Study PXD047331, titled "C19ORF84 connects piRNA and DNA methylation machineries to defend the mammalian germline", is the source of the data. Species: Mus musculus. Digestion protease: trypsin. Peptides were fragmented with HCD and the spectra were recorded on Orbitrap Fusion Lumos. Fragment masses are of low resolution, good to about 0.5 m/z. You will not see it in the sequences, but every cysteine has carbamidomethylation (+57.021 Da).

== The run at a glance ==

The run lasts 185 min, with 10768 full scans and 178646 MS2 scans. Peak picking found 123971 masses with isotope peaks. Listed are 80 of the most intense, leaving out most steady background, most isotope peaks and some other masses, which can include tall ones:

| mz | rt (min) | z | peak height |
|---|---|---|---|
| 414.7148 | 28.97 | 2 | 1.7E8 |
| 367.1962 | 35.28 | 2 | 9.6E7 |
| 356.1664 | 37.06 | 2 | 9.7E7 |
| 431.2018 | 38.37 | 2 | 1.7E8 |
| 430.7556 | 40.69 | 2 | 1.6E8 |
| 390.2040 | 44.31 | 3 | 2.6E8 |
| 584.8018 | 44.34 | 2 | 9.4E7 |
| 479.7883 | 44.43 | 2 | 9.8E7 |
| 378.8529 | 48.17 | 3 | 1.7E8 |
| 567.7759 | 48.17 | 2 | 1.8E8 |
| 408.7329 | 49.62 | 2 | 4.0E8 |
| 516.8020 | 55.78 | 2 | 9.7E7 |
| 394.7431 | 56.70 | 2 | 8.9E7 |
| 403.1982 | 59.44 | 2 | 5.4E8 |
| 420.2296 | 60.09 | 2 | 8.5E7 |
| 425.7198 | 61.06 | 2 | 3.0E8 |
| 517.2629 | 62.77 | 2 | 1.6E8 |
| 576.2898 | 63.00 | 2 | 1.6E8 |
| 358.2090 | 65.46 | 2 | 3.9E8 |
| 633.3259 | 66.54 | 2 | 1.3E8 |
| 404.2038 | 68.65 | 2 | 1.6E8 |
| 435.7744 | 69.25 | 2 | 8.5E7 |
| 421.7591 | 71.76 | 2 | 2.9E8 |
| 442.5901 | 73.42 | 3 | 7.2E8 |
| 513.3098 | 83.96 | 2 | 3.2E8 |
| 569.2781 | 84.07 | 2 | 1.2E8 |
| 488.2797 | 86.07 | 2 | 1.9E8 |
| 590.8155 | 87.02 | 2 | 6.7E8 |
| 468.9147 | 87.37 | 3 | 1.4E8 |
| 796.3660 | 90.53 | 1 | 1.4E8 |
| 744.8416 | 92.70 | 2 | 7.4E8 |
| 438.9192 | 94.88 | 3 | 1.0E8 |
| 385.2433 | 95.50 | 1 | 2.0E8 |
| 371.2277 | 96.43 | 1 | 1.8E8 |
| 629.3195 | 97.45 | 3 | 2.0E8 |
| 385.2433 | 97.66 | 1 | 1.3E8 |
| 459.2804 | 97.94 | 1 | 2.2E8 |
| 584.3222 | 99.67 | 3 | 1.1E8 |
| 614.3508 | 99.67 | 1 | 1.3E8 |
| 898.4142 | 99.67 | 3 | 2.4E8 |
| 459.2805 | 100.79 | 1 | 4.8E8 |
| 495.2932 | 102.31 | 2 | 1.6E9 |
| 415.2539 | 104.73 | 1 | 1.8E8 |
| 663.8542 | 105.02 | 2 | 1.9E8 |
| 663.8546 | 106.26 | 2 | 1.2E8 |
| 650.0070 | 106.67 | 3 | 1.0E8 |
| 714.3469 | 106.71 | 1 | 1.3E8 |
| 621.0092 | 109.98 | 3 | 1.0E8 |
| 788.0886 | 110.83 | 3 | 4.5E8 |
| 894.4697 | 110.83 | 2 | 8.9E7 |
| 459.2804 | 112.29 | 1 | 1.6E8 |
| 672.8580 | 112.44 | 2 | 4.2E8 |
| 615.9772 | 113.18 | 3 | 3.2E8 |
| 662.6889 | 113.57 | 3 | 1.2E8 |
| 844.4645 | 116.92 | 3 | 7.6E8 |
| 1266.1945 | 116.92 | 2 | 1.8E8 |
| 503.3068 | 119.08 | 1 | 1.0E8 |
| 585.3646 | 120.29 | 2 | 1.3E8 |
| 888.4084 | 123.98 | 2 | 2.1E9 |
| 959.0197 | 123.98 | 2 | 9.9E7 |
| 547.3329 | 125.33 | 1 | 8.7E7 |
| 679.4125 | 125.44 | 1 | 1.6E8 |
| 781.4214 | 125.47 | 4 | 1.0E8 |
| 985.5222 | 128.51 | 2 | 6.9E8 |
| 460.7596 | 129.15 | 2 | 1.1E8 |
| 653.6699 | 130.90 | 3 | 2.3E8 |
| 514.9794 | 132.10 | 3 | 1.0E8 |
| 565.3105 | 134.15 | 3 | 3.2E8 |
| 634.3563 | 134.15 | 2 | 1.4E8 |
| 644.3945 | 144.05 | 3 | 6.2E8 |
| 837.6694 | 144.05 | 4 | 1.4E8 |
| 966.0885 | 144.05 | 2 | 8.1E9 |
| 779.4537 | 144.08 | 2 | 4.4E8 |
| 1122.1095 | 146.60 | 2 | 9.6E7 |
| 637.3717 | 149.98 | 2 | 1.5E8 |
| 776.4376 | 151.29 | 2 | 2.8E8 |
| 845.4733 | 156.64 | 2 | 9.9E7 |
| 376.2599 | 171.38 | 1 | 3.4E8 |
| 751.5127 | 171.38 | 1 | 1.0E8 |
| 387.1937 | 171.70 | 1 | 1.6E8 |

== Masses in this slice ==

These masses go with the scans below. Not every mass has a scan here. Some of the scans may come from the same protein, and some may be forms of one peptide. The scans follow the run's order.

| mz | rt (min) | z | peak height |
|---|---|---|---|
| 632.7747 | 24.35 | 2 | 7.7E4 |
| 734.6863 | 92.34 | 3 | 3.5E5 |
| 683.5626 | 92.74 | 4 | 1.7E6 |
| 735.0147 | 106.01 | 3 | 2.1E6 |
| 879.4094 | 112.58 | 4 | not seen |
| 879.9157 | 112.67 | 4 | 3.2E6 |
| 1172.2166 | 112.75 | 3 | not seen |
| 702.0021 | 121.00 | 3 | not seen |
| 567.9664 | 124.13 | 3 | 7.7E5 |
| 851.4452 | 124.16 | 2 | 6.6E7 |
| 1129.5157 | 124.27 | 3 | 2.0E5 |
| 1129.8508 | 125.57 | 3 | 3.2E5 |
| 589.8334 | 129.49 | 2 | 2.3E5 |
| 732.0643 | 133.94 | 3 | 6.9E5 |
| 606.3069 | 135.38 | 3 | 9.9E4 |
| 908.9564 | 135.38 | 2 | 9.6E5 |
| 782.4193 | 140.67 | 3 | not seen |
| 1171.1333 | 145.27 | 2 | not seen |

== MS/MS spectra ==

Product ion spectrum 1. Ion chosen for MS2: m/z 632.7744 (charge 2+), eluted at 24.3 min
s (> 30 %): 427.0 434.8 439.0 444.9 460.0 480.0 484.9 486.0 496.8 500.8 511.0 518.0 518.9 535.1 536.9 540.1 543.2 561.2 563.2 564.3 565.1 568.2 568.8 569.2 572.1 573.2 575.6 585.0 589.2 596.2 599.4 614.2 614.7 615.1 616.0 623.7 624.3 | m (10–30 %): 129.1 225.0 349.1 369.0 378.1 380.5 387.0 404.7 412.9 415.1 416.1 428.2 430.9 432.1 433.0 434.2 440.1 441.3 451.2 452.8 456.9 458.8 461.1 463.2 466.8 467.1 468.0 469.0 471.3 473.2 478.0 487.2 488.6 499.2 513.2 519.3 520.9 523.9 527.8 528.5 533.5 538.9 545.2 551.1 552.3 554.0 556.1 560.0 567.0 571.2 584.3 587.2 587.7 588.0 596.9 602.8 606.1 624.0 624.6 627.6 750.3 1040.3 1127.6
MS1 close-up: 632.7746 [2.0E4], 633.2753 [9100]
Peptide candidates:
1. HSSNHESHSSR [90%]
From: Phosphatidylserine synthase 1 (Ptdss1, Q99LH2)
Matched peaks: 349.1 [y3], 1040.3 [y9], 520.9 [y9(2+)], 1127.6 [y10], 564.3 [y10(2+)], 225.0 [b2], 563.2 [b5], 545.2 [b5-H2O], 623.7 [precursor-H2O(2+)]

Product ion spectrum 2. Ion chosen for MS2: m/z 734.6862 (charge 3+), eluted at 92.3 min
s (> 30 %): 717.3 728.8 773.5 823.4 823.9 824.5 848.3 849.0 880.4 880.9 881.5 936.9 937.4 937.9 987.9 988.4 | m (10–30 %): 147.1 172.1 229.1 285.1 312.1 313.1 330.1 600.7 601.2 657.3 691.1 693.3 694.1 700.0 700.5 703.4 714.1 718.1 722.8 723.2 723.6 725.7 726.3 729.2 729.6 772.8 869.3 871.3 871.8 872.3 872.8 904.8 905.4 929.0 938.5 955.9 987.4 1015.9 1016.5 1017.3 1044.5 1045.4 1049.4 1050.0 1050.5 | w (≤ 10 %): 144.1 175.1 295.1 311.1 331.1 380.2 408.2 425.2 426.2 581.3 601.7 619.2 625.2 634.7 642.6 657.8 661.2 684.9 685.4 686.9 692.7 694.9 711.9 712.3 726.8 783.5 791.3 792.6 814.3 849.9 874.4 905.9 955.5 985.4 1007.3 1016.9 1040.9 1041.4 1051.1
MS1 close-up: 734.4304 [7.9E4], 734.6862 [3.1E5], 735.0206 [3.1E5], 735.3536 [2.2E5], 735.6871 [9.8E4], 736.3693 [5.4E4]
Peptide candidates:
1. NGGTLNTCALRPM[Oxidation]YIYGER [99%]
From: 3 beta-hydroxysteroid dehydrogenase/Delta 5-->4-isomerase type 1 (Hsd3b1, P24815)
Matched peaks: 175.1 [y1], 600.7 [y9(2+)], 657.3 [y10(2+)], 772.8 [y12(2+)], 823.9 [y13(2+)], 880.4 [y14(2+)], 936.9 [y15(2+)], 625.2 [y15(3+)], 987.9 [y16(2+)], 1015.9 [y17(2+)], 172.1 [b2], 229.1 [b3], 330.1 [b4], 312.1 [b4-H2O], 425.2 [b5-H2O], 426.2 [b5-NH3], 985.4 [b10-NH3], 144.1 [a2], 1044.5 [y8 or y18(2+)], 728.8 [precursor-H2O(3+)]

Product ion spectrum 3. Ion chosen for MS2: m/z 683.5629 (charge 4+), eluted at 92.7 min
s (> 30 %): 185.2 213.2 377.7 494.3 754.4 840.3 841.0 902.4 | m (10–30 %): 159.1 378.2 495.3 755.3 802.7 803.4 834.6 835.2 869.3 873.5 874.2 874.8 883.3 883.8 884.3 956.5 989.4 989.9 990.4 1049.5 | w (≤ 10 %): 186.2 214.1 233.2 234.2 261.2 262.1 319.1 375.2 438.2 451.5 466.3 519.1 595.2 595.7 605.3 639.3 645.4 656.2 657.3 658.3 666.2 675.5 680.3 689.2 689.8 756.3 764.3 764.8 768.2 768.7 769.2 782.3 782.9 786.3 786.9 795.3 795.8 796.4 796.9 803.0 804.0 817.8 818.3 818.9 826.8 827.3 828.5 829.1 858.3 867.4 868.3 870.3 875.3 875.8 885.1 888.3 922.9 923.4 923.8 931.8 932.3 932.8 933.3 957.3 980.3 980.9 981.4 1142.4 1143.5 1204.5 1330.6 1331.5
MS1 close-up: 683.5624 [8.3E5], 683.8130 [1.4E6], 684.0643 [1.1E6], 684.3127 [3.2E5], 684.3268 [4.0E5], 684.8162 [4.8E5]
Peptide candidates:
1. IVLN[Deamidated]GHEEQNHESTWSDPYPYSK [75%]
2. IVLNGHEEQN[Deamidated]HESTWSDPYPYSK [10%]
3. another sequence or form [15%]
The fragments leave the site open.
From: 3 beta-hydroxysteroid dehydrogenase/Delta 5-->4-isomerase type 1 (Hsd3b1, P24815), if the peptide is right
Matched peaks, assuming the first: 494.3 [y4], 657.3 [y5], 754.4 [y6], 377.7 [y6(2+)], 869.3 [y7], 956.5 [y8], 1142.4 [y9], 1330.6 [y11], 802.7 [y20(3+)], 840.3 [y21(3+)], 873.5 [y22(3+)], 213.2 [b2], 989.4 [b17(2+)], 639.3 [y5-H2O], 185.2 [a2], 159.1 [imm W], 495.3 [y4+i], 658.3 [y5+i], 755.3 [y6+i], 870.3 [y7+i], 957.3 [y8+i], 1331.5 [y11+i]

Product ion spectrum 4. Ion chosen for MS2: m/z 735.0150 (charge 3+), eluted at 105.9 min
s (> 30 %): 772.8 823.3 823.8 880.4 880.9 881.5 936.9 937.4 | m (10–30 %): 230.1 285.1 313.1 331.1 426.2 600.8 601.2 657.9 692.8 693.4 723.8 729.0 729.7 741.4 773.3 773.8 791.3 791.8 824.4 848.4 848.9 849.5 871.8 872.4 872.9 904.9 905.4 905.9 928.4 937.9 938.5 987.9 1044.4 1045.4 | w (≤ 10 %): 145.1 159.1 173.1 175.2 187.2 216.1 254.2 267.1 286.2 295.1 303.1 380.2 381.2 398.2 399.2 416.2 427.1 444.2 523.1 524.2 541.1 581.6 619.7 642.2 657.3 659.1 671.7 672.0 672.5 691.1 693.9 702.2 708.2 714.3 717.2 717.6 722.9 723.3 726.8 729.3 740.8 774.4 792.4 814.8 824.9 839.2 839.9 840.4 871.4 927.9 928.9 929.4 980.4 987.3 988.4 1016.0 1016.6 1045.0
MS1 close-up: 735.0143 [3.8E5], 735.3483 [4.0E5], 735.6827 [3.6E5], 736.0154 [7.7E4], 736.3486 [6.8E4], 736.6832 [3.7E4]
Against scan 2, this peptide measures about 0.99 Da heavier. Shared peaks include that scan's y9(2+), y10(2+), y12(2+), y13(2+), y14(2+), y15(2+), y16(2+) and y17(2+).
Peptide candidates:
1. N[Deamidated]GGTLNTCALRPM[Oxidation]YIYGER [95%]
From: 3 beta-hydroxysteroid dehydrogenase/Delta 5-->4-isomerase type 1 (Hsd3b1, P24815)
Matched peaks: 175.2 [y1], 1044.4 [y8], 600.8 [y9(2+)], 657.3 [y10(2+)], 692.8 [y11(2+)], 772.8 [y12(2+)], 823.8 [y13(2+)], 880.4 [y14(2+)], 937.4 [y15(2+)], 987.9 [y16(2+)], 1016.0 [y17(2+)], 173.1 [b2], 230.1 [b3], 331.1 [b4], 444.2 [b5], 840.4 [b15(2+)], 313.1 [b4-H2O], 426.2 [b5-H2O], 145.1 [a2], 416.2 [a5], 791.3 [a8], 729.0 [precursor-H2O(3+)], 427.1 [b5-H2O+i]

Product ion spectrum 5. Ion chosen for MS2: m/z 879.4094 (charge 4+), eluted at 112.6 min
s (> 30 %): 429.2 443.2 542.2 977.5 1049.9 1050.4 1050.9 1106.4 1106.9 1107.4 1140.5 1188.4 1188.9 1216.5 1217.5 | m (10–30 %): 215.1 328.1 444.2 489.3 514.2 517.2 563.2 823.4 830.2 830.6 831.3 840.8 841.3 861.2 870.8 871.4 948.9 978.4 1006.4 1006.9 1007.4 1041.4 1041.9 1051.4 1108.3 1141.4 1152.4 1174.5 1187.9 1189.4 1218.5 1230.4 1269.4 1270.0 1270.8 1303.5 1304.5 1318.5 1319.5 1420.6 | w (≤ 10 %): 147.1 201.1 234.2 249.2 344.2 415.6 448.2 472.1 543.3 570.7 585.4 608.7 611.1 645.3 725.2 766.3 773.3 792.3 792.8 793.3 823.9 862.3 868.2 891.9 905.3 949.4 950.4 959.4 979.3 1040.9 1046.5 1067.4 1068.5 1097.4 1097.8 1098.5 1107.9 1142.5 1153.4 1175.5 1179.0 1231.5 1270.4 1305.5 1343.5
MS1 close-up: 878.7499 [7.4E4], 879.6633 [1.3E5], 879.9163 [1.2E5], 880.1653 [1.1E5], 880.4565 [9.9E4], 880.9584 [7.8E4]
Peptide candidates:
1. KSTSIQGQFYYISDDTPHQSYDDLNYTLSK [99%]
From: 3 beta-hydroxysteroid dehydrogenase/Delta 5-->4-isomerase type 1 (Hsd3b1, P24815)
Matched peaks: 147.1 [y1], 234.2 [y2], 448.2 [y4], 611.1 [y5], 725.2 [y6], 1068.5 [y9], 1318.5 [y11], 891.9 [y15(2+)], 948.9 [y16(2+)], 1006.4 [y17(2+)], 1050.4 [y18(2+)], 1106.9 [y19(2+)], 1188.4 [y20(2+)], 1270.0 [y21(2+)], 517.2 [b5], 645.3 [b6], 830.2 [b8], 415.6 [b8(2+)], 977.5 [b9], 1140.5 [b10], 570.7 [b10(2+)], 1303.5 [b11], 1040.9 [y18-H2O(2+)], 1097.4 [y19-H2O(2+)], 1179.0 [y20-H2O(2+)], 959.4 [b9-H2O], 489.3 [b9(2+) or a5], 978.4 [b9+i], 1141.4 [b10+i], 1304.5 [b11+i], 1319.5 [y11+i]

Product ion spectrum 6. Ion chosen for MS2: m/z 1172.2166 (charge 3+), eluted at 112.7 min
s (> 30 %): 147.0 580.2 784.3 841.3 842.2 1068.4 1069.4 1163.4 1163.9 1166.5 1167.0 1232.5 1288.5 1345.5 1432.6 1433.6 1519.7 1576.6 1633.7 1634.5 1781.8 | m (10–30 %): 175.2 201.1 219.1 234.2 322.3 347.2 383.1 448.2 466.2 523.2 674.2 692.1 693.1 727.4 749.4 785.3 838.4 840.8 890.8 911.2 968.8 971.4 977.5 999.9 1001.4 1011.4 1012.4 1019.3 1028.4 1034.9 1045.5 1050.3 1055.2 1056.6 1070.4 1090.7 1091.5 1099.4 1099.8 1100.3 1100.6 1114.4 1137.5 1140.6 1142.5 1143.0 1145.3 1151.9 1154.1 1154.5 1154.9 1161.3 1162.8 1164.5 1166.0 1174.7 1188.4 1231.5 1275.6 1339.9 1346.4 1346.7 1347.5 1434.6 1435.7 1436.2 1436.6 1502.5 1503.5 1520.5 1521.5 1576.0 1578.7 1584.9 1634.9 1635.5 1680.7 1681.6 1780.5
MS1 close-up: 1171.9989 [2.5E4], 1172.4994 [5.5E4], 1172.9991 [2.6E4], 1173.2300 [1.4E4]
The same neutral mass as scan 5, at another charge and at about the same time. The peaks in common include scan 5's b9, b10, y1, y2, y4 and y9.
Peptide candidates:
1. KSTSIQGQFYYISDDTPHQSYDDLNYTLSK [99%]
From: 3 beta-hydroxysteroid dehydrogenase/Delta 5-->4-isomerase type 1 (Hsd3b1, P24815)
Matched peaks: 147.0 [y1], 234.2 [y2], 347.2 [y3], 448.2 [y4], 838.4 [y7], 1068.4 [y9], 1231.5 [y10], 1680.7 [y14], 1781.8 [y15], 1100.6 [y28(3+)], 977.5 [b9], 1140.6 [b10], 1034.9 [b18(2+)], 1099.4 [b19(2+)], 1142.5 [b20(2+)], 1584.9 [b27(2+)], 1275.6 [a11], 1166.5 [precursor-H2O(3+)], 1681.6 [y14+i]

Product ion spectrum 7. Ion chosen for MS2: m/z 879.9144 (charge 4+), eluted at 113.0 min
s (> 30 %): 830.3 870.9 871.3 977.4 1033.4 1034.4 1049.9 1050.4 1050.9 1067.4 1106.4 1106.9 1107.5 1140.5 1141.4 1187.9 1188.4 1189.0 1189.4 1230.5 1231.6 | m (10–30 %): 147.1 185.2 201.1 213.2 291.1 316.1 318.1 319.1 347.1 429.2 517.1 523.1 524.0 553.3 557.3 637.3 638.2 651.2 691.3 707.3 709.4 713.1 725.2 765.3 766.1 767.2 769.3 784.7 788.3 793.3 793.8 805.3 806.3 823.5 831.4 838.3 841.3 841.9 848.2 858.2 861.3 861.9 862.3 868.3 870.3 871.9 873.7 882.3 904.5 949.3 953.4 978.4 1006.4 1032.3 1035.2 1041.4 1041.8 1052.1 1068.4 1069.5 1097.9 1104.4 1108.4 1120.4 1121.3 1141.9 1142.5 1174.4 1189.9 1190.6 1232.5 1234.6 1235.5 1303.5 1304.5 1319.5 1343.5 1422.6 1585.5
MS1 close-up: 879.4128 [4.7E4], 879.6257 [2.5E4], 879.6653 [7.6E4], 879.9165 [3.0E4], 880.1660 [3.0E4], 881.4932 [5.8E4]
Peptide candidates:
1. KSTSIQGQFYYISDDTPHQSYDDLNYTLSK as its M+2 isotope [98%]
From: 3 beta-hydroxysteroid dehydrogenase/Delta 5-->4-isomerase type 1 (Hsd3b1, P24815)
Matched peaks: 147.1 [y1], 347.1 [y3], 725.2 [y6], 838.3 [y7], 953.4 [y8], 1006.4 [y17(2+)], 1049.9 [y18(2+)], 1106.9 [y19(2+)], 1187.9 [y20(2+)], 1343.5 [y22(2+)], 517.1 [b5], 830.3 [b8], 977.4 [b9], 1140.5 [b10], 1303.5 [b11], 707.3 [y6-H2O], 1141.4 [b10+i], 1304.5 [b11+i]

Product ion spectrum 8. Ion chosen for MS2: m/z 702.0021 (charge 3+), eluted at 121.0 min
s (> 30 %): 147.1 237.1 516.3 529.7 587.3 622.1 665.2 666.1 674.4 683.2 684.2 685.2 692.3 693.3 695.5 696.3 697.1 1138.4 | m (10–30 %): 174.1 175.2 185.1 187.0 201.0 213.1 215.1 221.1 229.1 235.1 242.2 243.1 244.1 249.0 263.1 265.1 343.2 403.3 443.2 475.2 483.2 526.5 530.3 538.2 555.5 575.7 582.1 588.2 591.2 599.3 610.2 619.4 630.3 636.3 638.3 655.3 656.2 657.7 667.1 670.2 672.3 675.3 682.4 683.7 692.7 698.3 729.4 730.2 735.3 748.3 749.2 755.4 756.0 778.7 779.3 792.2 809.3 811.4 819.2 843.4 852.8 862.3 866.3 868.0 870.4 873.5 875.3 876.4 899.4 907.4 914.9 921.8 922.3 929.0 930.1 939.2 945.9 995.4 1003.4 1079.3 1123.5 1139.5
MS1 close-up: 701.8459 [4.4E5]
Peptide candidates:
1. DFATLYQGWGVSSPGPEHR [98%]
From: Zinc finger protein 516 (Znf516, Q7TSH3)
Matched peaks: 175.2 [y1], 538.2 [y4], 692.3 [y6], 779.3 [y7], 866.3 [y8], 483.2 [y9(2+)], 697.1 [y13(2+)], 263.1 [b2], 755.4 [b14(2+)], 693.3 [b6-H2O], 235.1 [a2], 696.3 [precursor-H2O(3+)]

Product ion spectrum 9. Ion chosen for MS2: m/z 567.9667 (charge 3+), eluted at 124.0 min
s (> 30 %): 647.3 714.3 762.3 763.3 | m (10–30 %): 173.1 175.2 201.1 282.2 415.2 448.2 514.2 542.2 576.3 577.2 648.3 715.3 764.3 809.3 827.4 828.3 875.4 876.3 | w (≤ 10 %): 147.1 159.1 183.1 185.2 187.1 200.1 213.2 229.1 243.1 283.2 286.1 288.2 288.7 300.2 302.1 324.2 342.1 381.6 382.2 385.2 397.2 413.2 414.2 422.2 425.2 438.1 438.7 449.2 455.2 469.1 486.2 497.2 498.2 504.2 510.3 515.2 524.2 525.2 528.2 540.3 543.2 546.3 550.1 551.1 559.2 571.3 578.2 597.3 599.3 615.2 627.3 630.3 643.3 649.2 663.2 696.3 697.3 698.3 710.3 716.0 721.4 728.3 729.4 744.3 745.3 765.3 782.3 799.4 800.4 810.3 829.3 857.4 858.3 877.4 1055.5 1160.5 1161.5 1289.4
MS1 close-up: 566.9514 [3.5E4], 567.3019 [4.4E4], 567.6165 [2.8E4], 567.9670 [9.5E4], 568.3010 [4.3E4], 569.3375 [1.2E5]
Peptide candidates:
1. VTVLEGDILDAQCLR [99%]
From: 3 beta-hydroxysteroid dehydrogenase/Delta 5-->4-isomerase type 1 (Hsd3b1, P24815)
Matched peaks: 175.2 [y1], 288.2 [y2], 448.2 [y3], 576.3 [y4], 647.3 [y5], 762.3 [y6], 875.4 [y7], 438.1 [y7(2+)], 1160.5 [y10], 201.1 [b2], 300.2 [b3], 413.2 [b4], 542.2 [b5], 599.3 [b6], 714.3 [b7], 827.4 [b8], 1055.5 [b10], 528.2 [b10(2+)], 559.2 [y4-NH3], 630.3 [y5-NH3], 744.3 [y6-H2O], 745.3 [y6-NH3], 183.1 [b2-H2O], 282.2 [b3-H2O], 524.2 [b5-H2O], 696.3 [b7-H2O], 809.3 [b8-H2O], 173.1 [a2], 449.2 [y3+i], 543.2 [b5+i], 577.2 [y4+i], 648.3 [y5+i], 697.3 [b7-H2O+i], 715.3 [b7+i], 763.3 [y6+i], 810.3 [b8-H2O+i], 828.3 [b8+i], 876.3 [y7+i], 1161.5 [y10+i]

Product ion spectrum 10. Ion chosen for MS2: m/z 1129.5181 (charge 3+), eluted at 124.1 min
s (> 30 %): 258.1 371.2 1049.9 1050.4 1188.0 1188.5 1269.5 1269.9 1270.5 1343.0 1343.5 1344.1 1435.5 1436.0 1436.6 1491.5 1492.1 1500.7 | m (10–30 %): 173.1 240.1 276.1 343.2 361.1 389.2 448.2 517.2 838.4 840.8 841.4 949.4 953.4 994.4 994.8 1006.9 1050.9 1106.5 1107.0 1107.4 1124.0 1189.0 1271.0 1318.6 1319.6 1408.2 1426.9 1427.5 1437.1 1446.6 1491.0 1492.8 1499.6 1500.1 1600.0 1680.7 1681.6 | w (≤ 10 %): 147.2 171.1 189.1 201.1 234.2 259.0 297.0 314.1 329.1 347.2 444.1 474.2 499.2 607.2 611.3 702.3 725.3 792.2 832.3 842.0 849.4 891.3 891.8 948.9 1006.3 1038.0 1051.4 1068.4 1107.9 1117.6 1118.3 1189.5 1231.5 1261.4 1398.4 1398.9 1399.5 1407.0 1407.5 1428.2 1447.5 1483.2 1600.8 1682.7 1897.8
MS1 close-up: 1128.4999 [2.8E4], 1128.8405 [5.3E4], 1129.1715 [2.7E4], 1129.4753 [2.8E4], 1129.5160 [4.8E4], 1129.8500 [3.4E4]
Against scan 5, the neutral mass is about 128.08 Da lighter. Recurring here: that scan's y9, y11, y16(2+), y17(2+), y18(2+), y19(2+), y20(2+) and y21(2+). Moved by the same mass: scan 5's b5 to 389.2 (b4 here), b6 to 517.2 (b5 here), b8 to 702.3 (b7 here), b9 to 849.4 (b8 here).
Peptide candidates:
1. STSIQGQFYYISDDTPHQSYDDLNYTLSK [99%]
From: 3 beta-hydroxysteroid dehydrogenase/Delta 5-->4-isomerase type 1 (Hsd3b1, P24815)
Matched peaks: 147.2 [y1], 234.2 [y2], 347.2 [y3], 448.2 [y4], 611.3 [y5], 725.3 [y6], 838.4 [y7], 953.4 [y8], 1068.4 [y9], 1231.5 [y10], 1318.6 [y11], 1446.6 [y12], 1680.7 [y14], 891.3 [y15(2+)], 949.4 [y16(2+)], 1006.9 [y17(2+)], 1049.9 [y18(2+)], 1107.0 [y19(2+)], 1188.5 [y20(2+)], 1269.9 [y21(2+)], 1343.5 [y22(2+)], 1407.5 [y23(2+)], 1436.0 [y24(2+)], 1500.1 [y25(2+)], 1038.0 [y26(3+)], 1600.0 [y27(2+)], 189.1 [b2], 276.1 [b3], 389.2 [b4], 517.2 [b5], 702.3 [b7], 849.4 [b8], 171.1 [b2-H2O], 258.1 [b3-H2O], 371.2 [b4-H2O], 499.2 [b5-H2O], 1270.5 [b11-H2O], 361.1 [a4], 840.8 [y14(2+) or y21-H2O(3+)], 994.4 [b9-H2O or y25-H2O(3+)], 1319.6 [y11+i], 1447.5 [y12+i], 1681.6 [y14+i]

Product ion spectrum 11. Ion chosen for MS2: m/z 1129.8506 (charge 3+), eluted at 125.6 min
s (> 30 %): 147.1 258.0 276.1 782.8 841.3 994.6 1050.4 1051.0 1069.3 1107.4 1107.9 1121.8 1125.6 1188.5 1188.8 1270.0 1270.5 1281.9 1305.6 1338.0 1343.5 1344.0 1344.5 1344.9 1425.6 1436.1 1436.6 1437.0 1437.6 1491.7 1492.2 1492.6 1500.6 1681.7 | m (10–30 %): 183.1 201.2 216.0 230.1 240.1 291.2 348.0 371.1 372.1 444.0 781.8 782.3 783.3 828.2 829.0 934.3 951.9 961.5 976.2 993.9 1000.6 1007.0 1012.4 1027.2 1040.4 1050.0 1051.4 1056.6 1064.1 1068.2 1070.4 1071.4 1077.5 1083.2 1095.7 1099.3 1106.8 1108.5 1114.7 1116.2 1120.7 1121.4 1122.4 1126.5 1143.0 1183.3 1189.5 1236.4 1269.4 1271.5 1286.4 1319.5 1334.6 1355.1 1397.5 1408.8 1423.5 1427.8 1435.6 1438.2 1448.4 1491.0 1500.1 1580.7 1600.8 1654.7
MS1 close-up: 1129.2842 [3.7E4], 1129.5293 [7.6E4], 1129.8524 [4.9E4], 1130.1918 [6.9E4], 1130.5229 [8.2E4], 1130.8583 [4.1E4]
Against scan 10, this peptide measures about 1.00 Da heavier. Recurring here: that scan's b3, y1, y17(2+), y18(2+), y19(2+), y20(2+), y21(2+) and y22(2+).
Peptide candidates:
1. STSIQGQFYYISDDTPHQSYDDLN[Deamidated]YTLSK [65%]
2. another sequence or form [35%]
From: 3 beta-hydroxysteroid dehydrogenase/Delta 5-->4-isomerase type 1 (Hsd3b1, P24815), if the peptide is right
Matched peaks: 147.1 [y1], 1069.3 [y9], 1319.5 [y11], 1681.7 [y14], 841.3 [y14(2+)], 1007.0 [y17(2+)], 1050.4 [y18(2+)], 1107.4 [y19(2+)], 1188.8 [y20(2+)], 1270.0 [y21(2+)], 1343.5 [y22(2+)], 1436.6 [y24(2+)], 1500.6 [y25(2+)], 1000.6 [y25(3+)], 276.1 [b3], 1012.4 [b9], 258.0 [b3-H2O], 371.1 [b4-H2O], 1070.4 [y9+i]

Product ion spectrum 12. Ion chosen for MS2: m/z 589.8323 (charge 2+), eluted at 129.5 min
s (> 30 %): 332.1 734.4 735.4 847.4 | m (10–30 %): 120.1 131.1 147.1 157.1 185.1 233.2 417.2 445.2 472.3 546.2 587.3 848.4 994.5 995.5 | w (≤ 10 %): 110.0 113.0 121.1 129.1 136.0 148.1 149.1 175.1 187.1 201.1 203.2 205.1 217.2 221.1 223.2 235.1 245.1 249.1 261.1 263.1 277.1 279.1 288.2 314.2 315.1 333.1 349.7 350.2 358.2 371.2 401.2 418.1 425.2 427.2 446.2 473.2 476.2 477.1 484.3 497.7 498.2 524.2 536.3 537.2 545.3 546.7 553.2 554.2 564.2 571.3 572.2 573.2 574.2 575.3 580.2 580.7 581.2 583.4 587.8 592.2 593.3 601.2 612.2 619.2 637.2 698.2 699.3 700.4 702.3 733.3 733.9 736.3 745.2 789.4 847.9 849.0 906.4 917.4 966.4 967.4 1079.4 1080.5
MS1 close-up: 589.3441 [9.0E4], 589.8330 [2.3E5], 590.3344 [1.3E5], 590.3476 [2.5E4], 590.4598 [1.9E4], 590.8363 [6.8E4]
Peptide candidates:
1. SPFIFN[Deamidated]AIIR [99%]
From: 3 beta-hydroxysteroid dehydrogenase/Delta 5-->4-isomerase type 1 (Hsd3b1, P24815)
Matched peaks: 175.1 [y1], 288.2 [y2], 401.2 [y3], 472.3 [y4], 587.3 [y5], 734.4 [y6], 847.4 [y7], 994.5 [y8], 546.2 [y9(2+)], 185.1 [b2], 332.1 [b3], 445.2 [b4], 592.2 [b5], 314.2 [b3-H2O], 427.2 [b4-H2O], 417.2 [a4], 157.1 [y1-H2O or a2], 120.1 [imm F], 446.2 [b4+i], 473.2 [y4+i], 735.4 [y6+i], 995.5 [y8+i]

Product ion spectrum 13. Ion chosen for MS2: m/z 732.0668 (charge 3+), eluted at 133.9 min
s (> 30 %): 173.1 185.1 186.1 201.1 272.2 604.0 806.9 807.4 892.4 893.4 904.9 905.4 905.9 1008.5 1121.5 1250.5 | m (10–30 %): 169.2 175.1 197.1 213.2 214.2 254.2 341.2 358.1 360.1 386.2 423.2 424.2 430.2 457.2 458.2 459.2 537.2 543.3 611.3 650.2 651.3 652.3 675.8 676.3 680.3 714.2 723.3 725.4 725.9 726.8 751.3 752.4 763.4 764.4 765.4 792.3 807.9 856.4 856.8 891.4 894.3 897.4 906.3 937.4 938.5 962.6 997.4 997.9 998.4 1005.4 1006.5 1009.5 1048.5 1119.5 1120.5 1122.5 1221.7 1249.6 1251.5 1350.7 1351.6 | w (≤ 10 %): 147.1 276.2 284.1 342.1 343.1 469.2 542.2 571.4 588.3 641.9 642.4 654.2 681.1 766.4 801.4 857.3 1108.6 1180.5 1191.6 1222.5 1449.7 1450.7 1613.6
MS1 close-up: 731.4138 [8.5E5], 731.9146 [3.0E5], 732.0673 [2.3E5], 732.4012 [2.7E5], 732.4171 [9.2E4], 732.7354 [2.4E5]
Peptide candidates:
1. SIANPVYVENVAWAHILAAR [99%]
From: 3 beta-hydroxysteroid dehydrogenase/Delta 5-->4-isomerase type 1 (Hsd3b1, P24815)
Matched peaks: 175.1 [y1], 430.2 [y4], 543.3 [y5], 680.3 [y6], 751.3 [y7], 937.4 [y8], 1008.5 [y9], 1221.7 [y11], 611.3 [y11(2+)], 1350.7 [y12], 675.8 [y12(2+)], 1449.7 [y13], 725.4 [y13(2+)], 806.9 [y14(2+)], 856.4 [y15(2+)], 904.9 [y16(2+)], 604.0 [y16(3+)], 641.9 [y17(3+)], 997.4 [y18(2+)], 201.1 [b2], 272.2 [b3], 386.2 [b4], 254.2 [b3-H2O], 173.1 [a2], 681.1 [y6+i], 752.4 [y7+i], 1009.5 [y9+i], 1222.5 [y11+i], 1351.6 [y12+i], 1450.7 [y13+i]

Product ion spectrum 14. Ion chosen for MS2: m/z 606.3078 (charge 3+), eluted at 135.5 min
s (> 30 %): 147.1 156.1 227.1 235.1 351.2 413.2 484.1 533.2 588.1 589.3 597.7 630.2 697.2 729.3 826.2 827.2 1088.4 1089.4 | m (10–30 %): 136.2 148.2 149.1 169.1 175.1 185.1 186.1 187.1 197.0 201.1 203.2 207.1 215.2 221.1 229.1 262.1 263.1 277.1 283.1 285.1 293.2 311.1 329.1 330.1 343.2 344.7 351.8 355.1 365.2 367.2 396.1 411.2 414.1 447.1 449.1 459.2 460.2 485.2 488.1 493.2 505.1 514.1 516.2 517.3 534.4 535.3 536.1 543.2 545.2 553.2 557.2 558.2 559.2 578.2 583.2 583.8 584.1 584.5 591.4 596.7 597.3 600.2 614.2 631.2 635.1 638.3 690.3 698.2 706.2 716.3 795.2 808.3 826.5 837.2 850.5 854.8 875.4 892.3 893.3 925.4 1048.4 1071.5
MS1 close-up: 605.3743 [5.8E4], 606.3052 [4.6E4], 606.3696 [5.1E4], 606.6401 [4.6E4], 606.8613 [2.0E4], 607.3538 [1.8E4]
Peptide candidates:
1. FSIANPVYVENVAWAH [99%]
From: 3 beta-hydroxysteroid dehydrogenase/Delta 5-->4-isomerase type 1 (Hsd3b1, P24815)
Matched peaks: 156.1 [y1], 227.1 [y2], 413.2 [y3], 484.1 [y4], 583.2 [y5], 697.2 [y6], 826.2 [y7], 925.4 [y8], 1088.4 [y9], 235.1 [b2], 533.2 [b5], 630.2 [b6], 729.3 [b7], 892.3 [b8], 808.3 [y7-H2O], 330.1 [b3-H2O], 516.2 [b5-NH3], 207.1 [a2 or y3(2+)], 136.2 [imm Y], 414.1 [y3+i], 631.2 [b6+i], 893.3 [b8+i], 1089.4 [y9+i]

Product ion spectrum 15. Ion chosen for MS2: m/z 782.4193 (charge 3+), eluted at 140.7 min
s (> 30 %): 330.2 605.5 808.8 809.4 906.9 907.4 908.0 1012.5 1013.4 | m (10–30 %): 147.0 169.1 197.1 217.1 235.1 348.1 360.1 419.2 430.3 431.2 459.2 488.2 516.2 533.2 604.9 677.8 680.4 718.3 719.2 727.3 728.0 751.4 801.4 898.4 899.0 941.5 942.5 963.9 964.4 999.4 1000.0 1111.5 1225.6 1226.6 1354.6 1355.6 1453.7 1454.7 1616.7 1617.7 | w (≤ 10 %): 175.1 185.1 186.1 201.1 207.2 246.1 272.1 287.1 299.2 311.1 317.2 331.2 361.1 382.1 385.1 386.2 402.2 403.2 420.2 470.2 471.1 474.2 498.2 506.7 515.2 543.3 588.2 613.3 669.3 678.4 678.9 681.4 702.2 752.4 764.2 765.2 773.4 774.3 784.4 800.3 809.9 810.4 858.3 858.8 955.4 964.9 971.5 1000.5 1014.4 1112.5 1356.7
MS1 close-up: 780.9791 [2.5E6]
Against scan 13, this peptide measures about 151.06 Da heavier. Shared peaks include that scan's y1, y4, y5, y6 and y7.
Peptide candidates:
1. FSIANPVYVENVAW[Trp->Kynurenin]AHILAAR [90%]
From: 3 beta-hydroxysteroid dehydrogenase/Delta 5-->4-isomerase type 1 (Hsd3b1, P24815)
Matched peaks: 175.1 [y1], 246.1 [y2], 317.2 [y3], 430.3 [y4], 543.3 [y5], 272.1 [y5(2+)], 680.4 [y6], 751.4 [y7], 941.5 [y8], 1012.5 [y9], 506.7 [y9(2+)], 1111.5 [y10], 1225.6 [y11], 1354.6 [y12], 677.8 [y12(2+)], 1453.7 [y13], 727.3 [y13(2+)], 1616.7 [y14], 809.4 [y14(2+)], 858.3 [y15(2+)], 907.4 [y16(2+)], 964.4 [y17(2+)], 1000.0 [y18(2+)], 235.1 [b2], 348.1 [b3], 419.2 [b4], 533.2 [b5], 299.2 [y3-H2O], 217.1 [b2-H2O], 330.2 [b3-H2O], 515.2 [b5-H2O], 516.2 [b5-NH3], 207.2 [a2], 681.4 [y6+i], 752.4 [y7+i], 942.5 [y8+i], 1013.4 [y9+i], 1112.5 [y10+i], 1226.6 [y11+i], 1355.6 [y12+i], 1454.7 [y13+i], 1617.7 [y14+i]

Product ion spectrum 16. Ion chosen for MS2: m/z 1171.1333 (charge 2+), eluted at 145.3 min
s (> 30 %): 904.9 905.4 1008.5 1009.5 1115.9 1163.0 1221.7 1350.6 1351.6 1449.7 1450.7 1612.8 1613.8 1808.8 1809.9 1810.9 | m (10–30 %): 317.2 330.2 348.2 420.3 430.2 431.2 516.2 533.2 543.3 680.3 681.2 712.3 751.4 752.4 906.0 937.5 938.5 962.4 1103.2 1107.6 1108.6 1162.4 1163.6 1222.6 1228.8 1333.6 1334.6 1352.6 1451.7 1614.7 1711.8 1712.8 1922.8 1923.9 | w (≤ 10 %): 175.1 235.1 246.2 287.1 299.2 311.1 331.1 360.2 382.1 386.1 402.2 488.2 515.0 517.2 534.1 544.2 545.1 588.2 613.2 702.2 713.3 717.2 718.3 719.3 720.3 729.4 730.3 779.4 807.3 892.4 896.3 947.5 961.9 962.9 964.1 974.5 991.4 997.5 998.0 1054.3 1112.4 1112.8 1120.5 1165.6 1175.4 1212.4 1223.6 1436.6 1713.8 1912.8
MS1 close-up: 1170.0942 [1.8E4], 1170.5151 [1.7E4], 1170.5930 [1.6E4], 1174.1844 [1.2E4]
Compared with scan 15, this peptide measures about 3.98 Da lighter. The peaks in common include that scan's b5, y1, y2, y3, y4, y5, y6 and y7. Moved by the same mass: scan 15's y8 to 937.5, y9 to 1008.5, y10 to 1107.6, y11 to 1221.7, y12 to 1350.6.
Peptide candidates:
1. FSIANPVYVENVAWAHILAAR [90%]
From: 3 beta-hydroxysteroid dehydrogenase/Delta 5-->4-isomerase type 1 (Hsd3b1, P24815)
Matched peaks: 175.1 [y1], 246.2 [y2], 317.2 [y3], 430.2 [y4], 543.3 [y5], 680.3 [y6], 751.4 [y7], 937.5 [y8], 1008.5 [y9], 1107.6 [y10], 1221.7 [y11], 1350.6 [y12], 1449.7 [y13], 1612.8 [y14], 807.3 [y14(2+)], 1711.8 [y15], 1808.8 [y16], 905.4 [y16(2+)], 1922.8 [y17], 962.4 [y17(2+)], 998.0 [y18(2+)], 1054.3 [y19(2+)], 235.1 [b2], 348.2 [b3], 533.2 [b5], 729.4 [b7], 892.4 [b8], 1120.5 [b10], 1333.6 [b12], 299.2 [y3-H2O], 330.2 [b3-H2O], 402.2 [b4-NH3], 515.0 [b5-H2O], 516.2 [b5-NH3], 613.2 [b6-NH3], 712.3 [b7-NH3], 974.5 [b9-NH3], 1162.4 [precursor-H2O(2+)], 1163.0 [precursor-NH3(2+)], 517.2 [b5-NH3+i], 534.1 [b5+i], 681.2 [y6+i], 713.3 [b7-NH3+i], 752.4 [y7+i], 938.5 [y8+i], 1009.5 [y9+i], 1108.6 [y10+i], 1222.6 [y11+i], 1334.6 [b12+i], 1351.6 [y12+i], 1450.7 [y13+i], 1613.8 [y14+i], 1712.8 [y15+i], 1809.9 [y16+i], 1923.9 [y17+i]

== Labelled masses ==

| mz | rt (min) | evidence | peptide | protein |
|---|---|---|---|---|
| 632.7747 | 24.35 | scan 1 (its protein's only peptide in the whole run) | HSSNHESHSSR | Ptdss1 (rests on one peptide) |
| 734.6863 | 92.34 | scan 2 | NGGTLNTCALRPM[Oxidation]YIYGER | Hsd3b1 |
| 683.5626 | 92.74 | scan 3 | IVLN[Deamidated]GHEEQNHESTWSDPYPYSK (uncertain) | Hsd3b1, if the peptide is right |
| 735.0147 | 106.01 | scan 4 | N[Deamidated]GGTLNTCALRPM[Oxidation]YIYGER | Hsd3b1 |
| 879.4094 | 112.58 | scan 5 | KSTSIQGQFYYISDDTPHQSYDDLNYTLSK | Hsd3b1 |
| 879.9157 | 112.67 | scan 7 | KSTSIQGQFYYISDDTPHQSYDDLNYTLSK as its M+2 isotope | Hsd3b1 |
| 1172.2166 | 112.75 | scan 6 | KSTSIQGQFYYISDDTPHQSYDDLNYTLSK | Hsd3b1 |
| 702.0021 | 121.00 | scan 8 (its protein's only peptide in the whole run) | DFATLYQGWGVSSPGPEHR | Znf516 (rests on one peptide) |
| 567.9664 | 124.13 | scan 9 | VTVLEGDILDAQCLR | Hsd3b1 |
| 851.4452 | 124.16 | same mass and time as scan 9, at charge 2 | VTVLEGDILDAQCLR | Hsd3b1 |
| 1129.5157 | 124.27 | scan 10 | STSIQGQFYYISDDTPHQSYDDLNYTLSK | Hsd3b1 |
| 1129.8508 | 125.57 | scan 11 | STSIQGQFYYISDDTPHQSYDDLN[Deamidated]YTLSK (uncertain) | Hsd3b1, if the peptide is right |
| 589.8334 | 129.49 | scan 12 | SPFIFN[Deamidated]AIIR | Hsd3b1 |
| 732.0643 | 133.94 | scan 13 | SIANPVYVENVAWAHILAAR | Hsd3b1 |
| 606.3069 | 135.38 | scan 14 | FSIANPVYVENVAWAH | Hsd3b1 |
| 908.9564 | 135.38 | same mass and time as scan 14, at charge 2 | FSIANPVYVENVAWAH | Hsd3b1 |
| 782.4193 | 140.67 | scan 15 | FSIANPVYVENVAW[Trp->Kynurenin]AHILAAR | Hsd3b1 |
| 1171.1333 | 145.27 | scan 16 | FSIANPVYVENVAWAHILAAR | Hsd3b1 |

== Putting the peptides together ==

- Scans 2, 4, 5, 6, 7, 9, 10, 12, 13, 14, 15 and 16: 8 peptides of 3 beta-hydroxysteroid dehydrogenase/Delta 5-->4-isomerase type 1 (Hsd3b1, P24815). These scans cover residues 56-70, 176-204, 218-238 and 245-274 of its 373 residues. Scans 3 and 11 may belong here too.